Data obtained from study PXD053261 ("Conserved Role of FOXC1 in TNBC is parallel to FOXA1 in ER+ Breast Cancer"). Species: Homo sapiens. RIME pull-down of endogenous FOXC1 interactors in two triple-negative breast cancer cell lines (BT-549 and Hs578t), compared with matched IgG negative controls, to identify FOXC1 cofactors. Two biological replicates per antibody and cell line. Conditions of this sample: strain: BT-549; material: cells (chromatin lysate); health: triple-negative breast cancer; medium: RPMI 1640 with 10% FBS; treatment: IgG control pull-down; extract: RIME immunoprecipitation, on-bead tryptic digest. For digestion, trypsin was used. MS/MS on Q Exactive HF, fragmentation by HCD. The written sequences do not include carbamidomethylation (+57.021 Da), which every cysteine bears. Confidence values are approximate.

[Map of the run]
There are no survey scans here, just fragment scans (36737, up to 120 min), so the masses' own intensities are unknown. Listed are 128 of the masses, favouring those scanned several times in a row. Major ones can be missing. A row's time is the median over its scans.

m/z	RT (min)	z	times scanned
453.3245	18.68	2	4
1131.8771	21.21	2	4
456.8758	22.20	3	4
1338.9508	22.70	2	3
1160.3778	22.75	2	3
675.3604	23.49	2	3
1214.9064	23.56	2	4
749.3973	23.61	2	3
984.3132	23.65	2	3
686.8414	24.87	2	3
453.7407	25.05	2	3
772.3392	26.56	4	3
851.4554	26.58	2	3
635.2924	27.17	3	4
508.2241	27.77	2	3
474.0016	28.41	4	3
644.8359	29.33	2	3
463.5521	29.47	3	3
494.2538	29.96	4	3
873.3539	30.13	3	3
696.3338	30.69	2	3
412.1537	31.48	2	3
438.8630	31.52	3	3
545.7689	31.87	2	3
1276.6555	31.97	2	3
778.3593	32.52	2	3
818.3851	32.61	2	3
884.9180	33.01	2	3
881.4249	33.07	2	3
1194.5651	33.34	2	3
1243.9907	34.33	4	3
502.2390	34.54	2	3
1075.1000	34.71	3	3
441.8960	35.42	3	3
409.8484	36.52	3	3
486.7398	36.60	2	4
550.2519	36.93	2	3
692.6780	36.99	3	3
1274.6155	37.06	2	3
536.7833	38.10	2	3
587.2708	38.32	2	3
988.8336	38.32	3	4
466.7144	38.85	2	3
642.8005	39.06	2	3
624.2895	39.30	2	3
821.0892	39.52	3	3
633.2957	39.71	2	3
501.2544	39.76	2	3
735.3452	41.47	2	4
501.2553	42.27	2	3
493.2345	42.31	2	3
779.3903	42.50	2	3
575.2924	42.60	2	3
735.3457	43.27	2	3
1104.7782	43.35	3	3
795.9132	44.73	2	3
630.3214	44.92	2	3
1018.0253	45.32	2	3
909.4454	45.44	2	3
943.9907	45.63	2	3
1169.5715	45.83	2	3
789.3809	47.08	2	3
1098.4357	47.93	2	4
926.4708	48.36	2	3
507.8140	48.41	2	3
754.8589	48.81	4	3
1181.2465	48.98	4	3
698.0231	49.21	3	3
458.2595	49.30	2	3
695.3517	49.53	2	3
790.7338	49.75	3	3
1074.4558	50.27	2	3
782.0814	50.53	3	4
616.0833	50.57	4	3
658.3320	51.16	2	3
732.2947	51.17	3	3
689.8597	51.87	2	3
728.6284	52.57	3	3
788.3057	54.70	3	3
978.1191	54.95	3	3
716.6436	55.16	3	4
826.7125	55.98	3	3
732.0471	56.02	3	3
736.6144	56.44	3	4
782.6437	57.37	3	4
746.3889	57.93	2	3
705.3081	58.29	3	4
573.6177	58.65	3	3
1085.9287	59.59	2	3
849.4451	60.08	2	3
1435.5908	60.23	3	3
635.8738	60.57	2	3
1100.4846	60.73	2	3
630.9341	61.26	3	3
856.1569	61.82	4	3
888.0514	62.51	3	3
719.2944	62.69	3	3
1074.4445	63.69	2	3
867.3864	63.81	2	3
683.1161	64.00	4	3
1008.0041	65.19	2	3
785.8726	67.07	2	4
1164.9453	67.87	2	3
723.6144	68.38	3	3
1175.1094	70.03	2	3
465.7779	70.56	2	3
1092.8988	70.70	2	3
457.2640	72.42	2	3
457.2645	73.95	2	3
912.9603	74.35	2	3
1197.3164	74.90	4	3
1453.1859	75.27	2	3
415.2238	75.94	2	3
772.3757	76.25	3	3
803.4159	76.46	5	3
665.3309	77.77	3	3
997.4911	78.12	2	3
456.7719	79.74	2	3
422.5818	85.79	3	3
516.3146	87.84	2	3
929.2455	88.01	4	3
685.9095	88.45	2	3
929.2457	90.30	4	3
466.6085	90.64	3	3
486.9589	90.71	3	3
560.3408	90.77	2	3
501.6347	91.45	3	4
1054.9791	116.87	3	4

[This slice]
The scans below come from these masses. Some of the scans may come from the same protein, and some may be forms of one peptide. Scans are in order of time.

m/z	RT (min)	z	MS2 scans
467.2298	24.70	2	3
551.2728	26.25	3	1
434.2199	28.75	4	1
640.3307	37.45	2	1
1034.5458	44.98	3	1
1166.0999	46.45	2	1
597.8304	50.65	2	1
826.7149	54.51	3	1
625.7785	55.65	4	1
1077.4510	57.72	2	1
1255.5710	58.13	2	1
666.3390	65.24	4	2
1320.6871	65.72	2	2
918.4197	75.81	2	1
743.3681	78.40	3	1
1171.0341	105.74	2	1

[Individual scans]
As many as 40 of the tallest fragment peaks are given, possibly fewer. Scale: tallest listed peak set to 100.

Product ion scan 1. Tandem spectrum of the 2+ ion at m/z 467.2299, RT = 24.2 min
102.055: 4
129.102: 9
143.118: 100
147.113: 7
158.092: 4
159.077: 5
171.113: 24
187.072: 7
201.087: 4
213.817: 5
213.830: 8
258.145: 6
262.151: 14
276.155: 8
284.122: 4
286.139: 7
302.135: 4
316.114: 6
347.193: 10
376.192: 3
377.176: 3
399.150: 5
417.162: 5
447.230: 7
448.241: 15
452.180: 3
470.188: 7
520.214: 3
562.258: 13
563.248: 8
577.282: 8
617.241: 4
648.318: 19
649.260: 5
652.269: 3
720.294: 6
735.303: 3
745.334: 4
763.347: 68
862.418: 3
Peak assignments:
- 102.055: immonium E
- 129.102: y1-H2O
- 143.118: a2
- 147.113: y1
- 159.077: int DA-CO
- 171.113: b2
- 187.072: int DA
- 201.087: int AE
- 258.145: a3
- 276.155: y2
- 284.122: int AET-H2O
- 286.139: b3
- 302.135: int AET
- 316.114: int DAE
- 347.193: y3
- 417.162: int DAET
- 448.241: y4
- 577.282: y5
- 648.318: y6
- 745.334: y7-H2O
- 763.347: y7
- 862.418: y8
Leading candidate: AVDAETAEK
Reliability: 99%
Source protein: Immunoglobulin G-binding protein G (spg, P06654, Streptococcus sp.), a common contaminant

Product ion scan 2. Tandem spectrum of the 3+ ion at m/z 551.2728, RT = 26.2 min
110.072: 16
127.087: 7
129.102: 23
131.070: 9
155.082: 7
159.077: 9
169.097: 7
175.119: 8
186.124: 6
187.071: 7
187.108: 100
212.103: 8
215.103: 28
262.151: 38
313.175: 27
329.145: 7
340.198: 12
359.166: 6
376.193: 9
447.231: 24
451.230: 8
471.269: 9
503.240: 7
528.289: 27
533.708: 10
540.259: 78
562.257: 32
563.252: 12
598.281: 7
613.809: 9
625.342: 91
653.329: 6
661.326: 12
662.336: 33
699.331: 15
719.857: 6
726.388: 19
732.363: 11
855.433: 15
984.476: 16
Peak assignments:
- 127.087: int PG-CO
- 155.082: int PG
- 169.097: y2-H2O
- 186.124: int GK
- 187.108: y2
- 212.103: int NP
- 215.103: b2
- 313.175: y6++
- 329.145: b3
- 340.198: int PGGK
- 471.269: y4
- 528.289: y5
- 598.281: int PGGKEE
- 613.809: y12++
- 625.342: y6
- 653.329: y13-H2O++
- 662.336: y13++
- 726.388: y7
- 855.433: y8
- 984.476: y9
Leading candidate: DVNPGGKEETPGQRPA
Reliability: 99%
Source protein: Serine/arginine repetitive matrix protein 2 (SRRM2, Q9UQ35)

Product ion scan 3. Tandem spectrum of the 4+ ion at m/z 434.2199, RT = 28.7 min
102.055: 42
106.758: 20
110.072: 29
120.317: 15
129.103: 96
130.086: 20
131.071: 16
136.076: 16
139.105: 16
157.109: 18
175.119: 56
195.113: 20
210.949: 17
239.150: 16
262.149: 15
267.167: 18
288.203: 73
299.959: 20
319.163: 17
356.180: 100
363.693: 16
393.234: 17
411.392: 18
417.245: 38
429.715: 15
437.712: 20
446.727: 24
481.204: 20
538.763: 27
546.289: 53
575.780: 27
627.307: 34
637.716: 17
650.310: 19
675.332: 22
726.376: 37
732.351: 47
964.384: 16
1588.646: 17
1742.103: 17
Peak assignments:
- 102.055: immonium E
- 136.076: immonium Y
- 157.109: y1-H2O
- 175.119: y1
- 288.203: y2
- 356.180: b6++
- 417.245: y3
- 429.715: p-H2O++++
- 437.712: b7++
- 546.289: y4
- 650.310: b11-H2O++
- 675.332: y5
- 732.351: y6
Leading candidate: RGERPDYKGEEELR
Reliability: 99%
Source protein: Serine/arginine repetitive matrix protein 2 (SRRM2, Q9UQ35)

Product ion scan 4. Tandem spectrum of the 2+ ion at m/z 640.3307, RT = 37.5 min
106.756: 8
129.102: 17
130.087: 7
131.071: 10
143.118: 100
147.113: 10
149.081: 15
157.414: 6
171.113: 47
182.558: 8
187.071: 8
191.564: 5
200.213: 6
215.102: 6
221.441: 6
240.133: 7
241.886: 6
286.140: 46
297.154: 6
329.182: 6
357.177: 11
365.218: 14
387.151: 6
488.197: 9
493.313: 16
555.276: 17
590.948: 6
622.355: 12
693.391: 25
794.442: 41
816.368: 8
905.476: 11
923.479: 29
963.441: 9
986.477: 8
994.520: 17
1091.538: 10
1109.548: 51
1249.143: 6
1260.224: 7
Against scan 1, this peptide measures about 346.20 Da heavier. Shared peaks include that scan's b2, b3 and y1. Shifted by that mass: scan 1's y2 to 622.355 (y5 here), y3 to 693.391 (y6 here), y4 to 794.442 (y7 here), y5 to 923.479 (y8 here), y6 to 994.520 (y9 here).
Peak assignments:
- 129.102: y1-H2O
- 130.087: y1-NH3
- 143.118: a2
- 147.113: y1
- 171.113: b2
- 187.071: int DA
- 215.102: int VD
- 286.140: b3
- 329.182: a4
- 357.177: b4
- 365.218: y3
- 493.313: y4
- 555.276: y10++
- 622.355: y5
- 693.391: y6
- 794.442: y7
- 905.476: y8-H2O
- 923.479: y8
- 986.477: b10
- 994.520: y9
- 1091.538: y10-H2O
- 1109.548: y10
Leading candidate: AVDAETAEKAFK
Reliability: 99%
Source protein: Immunoglobulin G-binding protein G (spg, P06654, Streptococcus sp.), a common contaminant

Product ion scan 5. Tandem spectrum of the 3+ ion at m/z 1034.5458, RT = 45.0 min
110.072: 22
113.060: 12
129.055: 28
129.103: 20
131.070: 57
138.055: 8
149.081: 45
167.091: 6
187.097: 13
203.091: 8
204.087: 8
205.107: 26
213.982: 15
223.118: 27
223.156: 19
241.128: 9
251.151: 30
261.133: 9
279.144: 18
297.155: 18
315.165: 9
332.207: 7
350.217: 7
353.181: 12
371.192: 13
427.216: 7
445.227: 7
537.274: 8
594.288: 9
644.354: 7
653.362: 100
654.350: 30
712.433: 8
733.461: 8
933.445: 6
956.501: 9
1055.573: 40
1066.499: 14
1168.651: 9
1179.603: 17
Peak assignments: -
Leading candidate: not identified

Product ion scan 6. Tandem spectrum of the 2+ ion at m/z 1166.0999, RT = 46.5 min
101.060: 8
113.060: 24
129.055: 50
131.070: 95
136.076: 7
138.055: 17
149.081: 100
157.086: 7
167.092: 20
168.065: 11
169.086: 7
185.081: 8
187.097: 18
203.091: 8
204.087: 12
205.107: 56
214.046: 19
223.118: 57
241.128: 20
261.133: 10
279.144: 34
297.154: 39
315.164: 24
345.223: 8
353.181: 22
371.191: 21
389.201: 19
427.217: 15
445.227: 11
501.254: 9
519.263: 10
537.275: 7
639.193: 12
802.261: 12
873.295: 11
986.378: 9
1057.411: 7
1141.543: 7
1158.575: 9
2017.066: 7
Peak assignments: -
Leading candidate: unknown

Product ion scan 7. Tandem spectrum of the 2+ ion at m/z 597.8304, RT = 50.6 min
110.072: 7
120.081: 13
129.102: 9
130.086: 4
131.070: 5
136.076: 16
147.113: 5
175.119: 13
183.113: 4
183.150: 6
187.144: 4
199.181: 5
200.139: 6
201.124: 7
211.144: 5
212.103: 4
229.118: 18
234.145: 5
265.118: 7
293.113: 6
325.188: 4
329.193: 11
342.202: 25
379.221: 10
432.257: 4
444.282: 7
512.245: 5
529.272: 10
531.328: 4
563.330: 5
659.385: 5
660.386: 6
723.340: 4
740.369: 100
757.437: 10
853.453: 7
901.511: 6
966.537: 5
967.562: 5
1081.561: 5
Peak assignments:
- 175.119: y1
- 183.150: int IP-CO
- 201.124: a2
- 211.144: int IP
- 212.103: int PN
- 229.118: b2
- 325.188: int IPN
- 342.202: b3
- 512.245: y4-NH3
- 529.272: y4
- 723.340: y6-NH3
- 740.369: y6
- 853.453: y7
- 966.537: y8
- 1081.561: y9
Leading candidate: IDIIPNPQER
Reliability: 99%
Source protein: Heat shock protein HSP 90-beta (HSP90AB1, P08238) (or a close relative)
Likely co-fragmented peptide: YEELQVTVGR (2+), giving b2 293.113, y4 432.257, y5 531.328, y6 659.385, y8 901.511

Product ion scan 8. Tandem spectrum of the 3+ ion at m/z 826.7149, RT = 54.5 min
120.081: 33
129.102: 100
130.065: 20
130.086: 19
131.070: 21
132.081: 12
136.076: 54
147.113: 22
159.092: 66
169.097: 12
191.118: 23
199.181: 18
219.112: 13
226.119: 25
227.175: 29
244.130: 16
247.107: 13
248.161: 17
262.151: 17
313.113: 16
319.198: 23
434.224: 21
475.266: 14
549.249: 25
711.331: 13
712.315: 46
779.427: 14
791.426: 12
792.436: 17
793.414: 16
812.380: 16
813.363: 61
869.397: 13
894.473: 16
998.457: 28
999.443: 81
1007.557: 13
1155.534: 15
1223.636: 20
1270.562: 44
Peak assignments:
- 120.081: immonium F
- 129.102: y1-H2O
- 130.086: y1-NH3
- 136.076: immonium Y
- 147.113: y1
- 159.092: immonium W
- 191.118: a2
- 219.112: b2
- 248.161: y2
- 319.198: y3
- 434.224: y4
- 475.266: b4
- 549.249: y5
- 712.315: y6
- 813.363: y7
- 999.443: y8
- 1155.534: y10
- 1270.562: y11
Leading candidate: AFKQYANDNGVDGVWTYDDATK
Reliability: 99%
Source protein: Immunoglobulin G-binding protein G (spg, P06654, Streptococcus sp.), a common contaminant

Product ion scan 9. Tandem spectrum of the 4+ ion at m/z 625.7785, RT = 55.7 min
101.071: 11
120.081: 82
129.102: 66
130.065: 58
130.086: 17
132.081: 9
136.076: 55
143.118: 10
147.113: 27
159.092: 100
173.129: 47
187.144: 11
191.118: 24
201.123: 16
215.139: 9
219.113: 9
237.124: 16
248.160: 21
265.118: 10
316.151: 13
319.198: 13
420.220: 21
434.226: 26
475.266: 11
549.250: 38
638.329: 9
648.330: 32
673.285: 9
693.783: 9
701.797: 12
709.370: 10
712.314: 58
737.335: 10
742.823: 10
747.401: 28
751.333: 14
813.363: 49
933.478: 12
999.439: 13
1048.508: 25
Relative to scan 8, the neutral mass is about 21.96 Da heavier. Shared peaks include that scan's y1, y2, y3, y4, y5, y6, y7 and y8.
Peak assignments:
- 101.071: immonium Q
- 120.081: immonium F
- 129.102: y1-H2O
- 130.086: y1-NH3
- 136.076: immonium Y
- 147.113: y1
- 159.092: immonium W
- 191.118: a2
- 219.113: b2
- 237.124: int TY-CO
- 248.160: y2
- 265.118: int TY
- 319.198: y3
- 434.226: y4
- 475.266: b4
- 549.250: y5
- 638.329: b5
- 673.285: b12++
- 701.797: b13++
- 709.370: b6
- 712.314: y6
- 742.823: b14-NH3++
- 751.333: b14++
- 813.363: y7
- 999.439: y8
Leading candidate: AFKQYANDNGVDGVWTYDDATK with a sodium ion in place of a proton (+21.982 Da); the site is not settled
Reliability: 90%
Source protein: Immunoglobulin G-binding protein G (spg, P06654, Streptococcus sp.), a common contaminant

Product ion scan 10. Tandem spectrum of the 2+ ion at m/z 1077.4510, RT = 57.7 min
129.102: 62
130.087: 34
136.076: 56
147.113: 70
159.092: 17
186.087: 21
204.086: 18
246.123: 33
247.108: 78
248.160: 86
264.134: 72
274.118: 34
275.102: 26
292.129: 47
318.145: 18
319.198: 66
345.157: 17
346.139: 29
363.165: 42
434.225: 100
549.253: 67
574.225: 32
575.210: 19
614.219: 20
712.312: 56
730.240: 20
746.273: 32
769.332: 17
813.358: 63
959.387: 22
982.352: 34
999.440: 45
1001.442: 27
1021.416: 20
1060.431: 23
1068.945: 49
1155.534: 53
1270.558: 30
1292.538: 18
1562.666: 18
Compared with scan 9, this peptide measures about 346.20 Da lighter. Shared peaks include scan 9's y1, y2, y3, y4, y5, y6, y7 and y8. Moved by the same mass: scan 9's b5 to 292.129 (b2 here), b6 to 363.165 (b3 here).
Peak assignments:
- 129.102: y1-H2O
- 130.087: y1-NH3
- 136.076: immonium Y
- 147.113: y1
- 159.092: immonium W
- 186.087: int AN
- 248.160: y2
- 264.134: a2
- 274.118: b2-H2O
- 275.102: b2-NH3
- 292.129: b2
- 319.198: y3
- 345.157: b3-H2O
- 346.139: b3-NH3
- 363.165: b3
- 434.225: y4
- 549.253: y5
- 614.219: b5
- 712.312: y6
- 813.358: y7
- 982.352: b9-NH3
- 999.440: y8
- 1068.945: p-NH3++
- 1155.534: y10
- 1270.558: y11
Leading candidate: QYANDNGVDGVWTYDDATK, carrying a sodium ion in place of a proton (+21.982 Da) at an undetermined site
Reliability: 90%
Source protein: Immunoglobulin G-binding protein G (spg, P06654, Streptococcus sp.), a common contaminant

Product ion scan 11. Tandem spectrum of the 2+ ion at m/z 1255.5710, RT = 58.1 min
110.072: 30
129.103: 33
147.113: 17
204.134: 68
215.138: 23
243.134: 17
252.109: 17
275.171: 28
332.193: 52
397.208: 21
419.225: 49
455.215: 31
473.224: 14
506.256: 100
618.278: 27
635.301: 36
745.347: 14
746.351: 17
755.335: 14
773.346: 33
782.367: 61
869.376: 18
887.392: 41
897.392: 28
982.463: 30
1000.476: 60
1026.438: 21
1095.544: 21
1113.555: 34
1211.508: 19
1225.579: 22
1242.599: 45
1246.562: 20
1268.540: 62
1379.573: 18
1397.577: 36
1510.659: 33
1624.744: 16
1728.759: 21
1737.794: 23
Peak assignments:
- 110.072: immonium H
- 129.103: y1-H2O
- 147.113: y1
- 204.134: y2
- 215.138: a2
- 243.134: b2
- 252.109: int HN
- 275.171: y3
- 332.193: y4
- 419.225: y5
- 455.215: b4-H2O
- 473.224: b4
- 506.256: y6
- 618.278: b5-H2O
- 635.301: y7
- 745.347: a6
- 755.335: b6-H2O
- 773.346: b6
- 782.367: y8
- 869.376: b7-H2O
- 887.392: b7
- 897.392: y9
- 982.463: b8-H2O
- 1000.476: b8
- 1026.438: y10
- 1095.544: b9-H2O
- 1113.555: b9
- 1211.508: y12
- 1225.579: b10-NH3
- 1242.599: b10
- 1246.562: p-H2O++
- 1268.540: y13
- 1379.573: y14-H2O
- 1397.577: y14
- 1510.659: y15
- 1728.759: b15
- 1737.794: y17
Leading candidate: EIETYHNLLEGGQEDFESSGAGK
Reliability: 99%
Source protein: Keratin, type I cytoskeletal 9 (KRT9, P35527) (or a close relative), a common contaminant

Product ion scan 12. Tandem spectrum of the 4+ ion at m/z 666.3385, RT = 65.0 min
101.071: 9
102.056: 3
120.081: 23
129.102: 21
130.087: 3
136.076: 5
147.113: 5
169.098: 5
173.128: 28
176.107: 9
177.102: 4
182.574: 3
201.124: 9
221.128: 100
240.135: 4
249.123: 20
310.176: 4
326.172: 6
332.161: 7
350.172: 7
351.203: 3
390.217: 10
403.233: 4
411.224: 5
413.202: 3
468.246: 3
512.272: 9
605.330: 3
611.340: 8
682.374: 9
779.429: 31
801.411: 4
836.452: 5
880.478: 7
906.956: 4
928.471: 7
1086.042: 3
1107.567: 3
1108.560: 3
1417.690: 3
Peak assignments:
- 102.056: immonium E
- 120.081: immonium F
- 129.102: y1-H2O
- 130.087: y1-NH3
- 136.076: immonium Y
- 147.113: y1
- 169.098: int PA
- 173.128: int TV-CO
- 201.124: int TV
- 221.128: a2
- 249.123: b2
- 310.176: y2
- 326.172: int PEV
- 332.161: b3-H2O
- 350.172: b3
- 390.217: y7++
- 411.224: y3
- 512.272: y4
- 611.340: y5
- 682.374: y6
- 779.429: y7
- 880.478: y8
- 928.471: y17++
- 1107.567: y20++
- 1417.690: y13
Leading candidate: TFTVTEKPEVIDASELTPAVTTYK and a sodium ion in place of a proton (+21.982 Da), position not fixed by the fragments
Reliability: 90%
Source protein: Immunoglobulin G-binding protein G (spg, P06654, Streptococcus sp.), a common contaminant

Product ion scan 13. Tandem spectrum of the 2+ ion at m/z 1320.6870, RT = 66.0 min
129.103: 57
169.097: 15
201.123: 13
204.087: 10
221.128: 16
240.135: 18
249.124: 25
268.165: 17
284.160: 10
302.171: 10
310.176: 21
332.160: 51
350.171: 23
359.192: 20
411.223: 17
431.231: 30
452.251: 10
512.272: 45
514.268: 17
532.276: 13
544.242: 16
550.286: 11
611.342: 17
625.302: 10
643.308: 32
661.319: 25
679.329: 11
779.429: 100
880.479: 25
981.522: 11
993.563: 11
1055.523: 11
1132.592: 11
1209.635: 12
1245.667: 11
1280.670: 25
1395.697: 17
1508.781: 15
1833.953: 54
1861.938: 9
Compared with scan 12, the neutral mass is about 21.97 Da lighter. Shared peaks include that scan's b2, b3, y2, y3, y4, y5, y7 and y8. Moved by the same mass: that scan's y13 to 1395.697.
Peak assignments:
- 129.103: y1-H2O
- 169.097: int PA
- 201.123: int TV
- 221.128: a2
- 249.124: b2
- 268.165: int PAV
- 284.160: int TVT-H2O
- 302.171: int TVT
- 310.176: y2
- 332.160: b3-H2O
- 350.171: b3
- 359.192: int TEK
- 411.223: y3
- 431.231: b4-H2O
- 512.272: y4
- 532.276: b5-H2O
- 550.286: b5
- 611.342: y5
- 661.319: b6-H2O
- 679.329: b6
- 779.429: y7
- 880.479: y8
- 981.522: y18++
- 993.563: y9
- 1132.592: b10
- 1209.635: y11
- 1245.667: b11
- 1280.670: y12
- 1395.697: y13
- 1508.781: y14
- 1833.953: y17
- 1861.938: b17
Leading candidate: TFTVTEKPEVIDASELTPAVTTYK
Reliability: 99%
Source protein: Immunoglobulin G-binding protein G (spg, P06654, Streptococcus sp.), a common contaminant

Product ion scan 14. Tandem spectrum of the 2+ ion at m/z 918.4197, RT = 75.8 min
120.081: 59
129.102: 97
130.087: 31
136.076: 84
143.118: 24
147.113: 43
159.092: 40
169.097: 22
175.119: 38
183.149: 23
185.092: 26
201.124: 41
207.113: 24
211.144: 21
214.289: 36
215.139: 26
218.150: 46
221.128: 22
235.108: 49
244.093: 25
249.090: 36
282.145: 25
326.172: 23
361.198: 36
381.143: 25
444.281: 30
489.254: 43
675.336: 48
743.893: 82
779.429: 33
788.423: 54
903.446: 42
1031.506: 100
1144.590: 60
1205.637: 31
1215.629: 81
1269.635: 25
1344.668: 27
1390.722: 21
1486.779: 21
Peak assignments:
- 159.092: immonium W
- 175.119: y1
- 185.092: b2-CH4SO
- 249.090: b2
- 361.198: y2
- 489.254: y3
- 675.336: y4
- 788.423: y5
- 903.446: y6
- 1031.506: y7
- 1144.590: y8
- 1215.629: y9
- 1344.668: y10
Leading candidate: M[Oxidation]TDQEAIQDLWQWR
Reliability: 99%
Source protein: Nucleophosmin (NPM1, P06748)

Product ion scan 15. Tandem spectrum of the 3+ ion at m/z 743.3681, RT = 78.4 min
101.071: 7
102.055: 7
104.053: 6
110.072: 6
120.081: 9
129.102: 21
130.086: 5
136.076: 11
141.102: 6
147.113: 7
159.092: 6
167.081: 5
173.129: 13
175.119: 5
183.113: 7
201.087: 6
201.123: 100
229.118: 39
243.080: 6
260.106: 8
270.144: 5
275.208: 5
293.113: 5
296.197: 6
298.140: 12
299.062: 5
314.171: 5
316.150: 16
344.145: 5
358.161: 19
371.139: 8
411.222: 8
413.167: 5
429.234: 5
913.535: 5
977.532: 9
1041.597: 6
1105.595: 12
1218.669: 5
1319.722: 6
Peak assignments:
- 101.071: immonium Q
- 102.055: immonium E
- 104.053: immonium M
- 129.102: y1-H2O
- 130.086: y1-NH3
- 136.076: immonium Y
- 147.113: y1
- 201.123: a2
- 229.118: b2
- 260.106: int MQ
- 275.208: y2
- 293.113: int YE
- 358.161: b3
- 913.535: y8-CH4SO
- 977.532: y8
- 1041.597: y9-CH4SO
- 1105.595: y9
- 1218.669: y10
- 1319.722: y11
Leading candidate: DLEMQYETLQEELM[Oxidation]ALKK
Reliability: 90%
Source protein: Keratin, type I cytoskeletal 9 (KRT9, P35527) (or a close relative), a common contaminant

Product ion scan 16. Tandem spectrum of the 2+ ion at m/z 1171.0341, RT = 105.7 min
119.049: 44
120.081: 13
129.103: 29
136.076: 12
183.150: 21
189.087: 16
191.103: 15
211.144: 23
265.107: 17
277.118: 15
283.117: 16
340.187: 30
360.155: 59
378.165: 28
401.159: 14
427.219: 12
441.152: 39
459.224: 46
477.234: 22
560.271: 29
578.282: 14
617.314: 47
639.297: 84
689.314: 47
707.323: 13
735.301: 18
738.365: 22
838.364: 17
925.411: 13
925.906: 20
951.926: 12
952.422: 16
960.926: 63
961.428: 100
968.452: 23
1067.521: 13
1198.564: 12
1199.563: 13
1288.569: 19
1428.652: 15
Peak assignments:
- 738.365: b7
- 968.452: b9
- 1198.564: y12
- 1199.563: b12
Leading candidate: QSGTRHAETSSGGQAASSHEQAR at M+1
Reliability: 60%
Source protein: Filaggrin (FLG, P20930), a common contaminant, if the peptide is right

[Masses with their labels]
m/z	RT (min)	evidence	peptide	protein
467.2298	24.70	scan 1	AVDAETAEK	spg of Streptococcus sp., a contaminant
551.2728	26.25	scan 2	DVNPGGKEETPGQRPA	SRRM2
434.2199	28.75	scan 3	RGERPDYKGEEELR	SRRM2
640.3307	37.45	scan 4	AVDAETAEKAFK	spg of Streptococcus sp., a contaminant
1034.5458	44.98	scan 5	unknown	-
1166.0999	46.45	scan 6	unknown	-
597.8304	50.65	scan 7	IDIIPNPQER	HSP90AB1 (or a close relative)
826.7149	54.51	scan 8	AFKQYANDNGVDGVWTYDDATK	spg of Streptococcus sp., a contaminant
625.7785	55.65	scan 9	AFKQYANDNGVDGVWTYDDATK, carrying a sodium ion in place of a proton (+21.982 Da) at an undetermined site	spg of Streptococcus sp., a contaminant
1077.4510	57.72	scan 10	QYANDNGVDGVWTYDDATK and a sodium ion in place of a proton (+21.982 Da), position not fixed by the fragments	spg of Streptococcus sp., a contaminant
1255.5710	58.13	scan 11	EIETYHNLLEGGQEDFESSGAGK	KRT9 (or a close relative), a contaminant
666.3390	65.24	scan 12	TFTVTEKPEVIDASELTPAVTTYK, carrying a sodium ion in place of a proton (+21.982 Da) at an undetermined site	spg of Streptococcus sp., a contaminant
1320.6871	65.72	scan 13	TFTVTEKPEVIDASELTPAVTTYK	spg of Streptococcus sp., a contaminant
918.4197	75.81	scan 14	M[Oxidation]TDQEAIQDLWQWR	NPM1
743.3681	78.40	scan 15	DLEMQYETLQEELM[Oxidation]ALKK	KRT9 (or a close relative), a contaminant
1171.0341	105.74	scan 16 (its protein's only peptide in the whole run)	QSGTRHAETSSGGQAASSHEQAR at M+1 (uncertain)	FLG, a contaminant, if the peptide is right (rests on one peptide)

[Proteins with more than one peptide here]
- Scans 1, 4, 8, 9, 10, 12 and 13: 5 peptides of Immunoglobulin G-binding protein G (spg, P06654, Streptococcus sp.), a common contaminant. These scans cover residues 277-300 and 316-346 of its 448 residues.
- Scans 2 and 3: 2 peptides of Serine/arginine repetitive matrix protein 2 (SRRM2, Q9UQ35). These scans cover residues 30-43 and 102-117 of its 2752 residues.
- Scans 11 and 15: 2 peptides of Keratin, type I cytoskeletal 9 (KRT9, P35527), a common contaminant. These scans cover residues 273-290 and 450-472 of its 623 residues.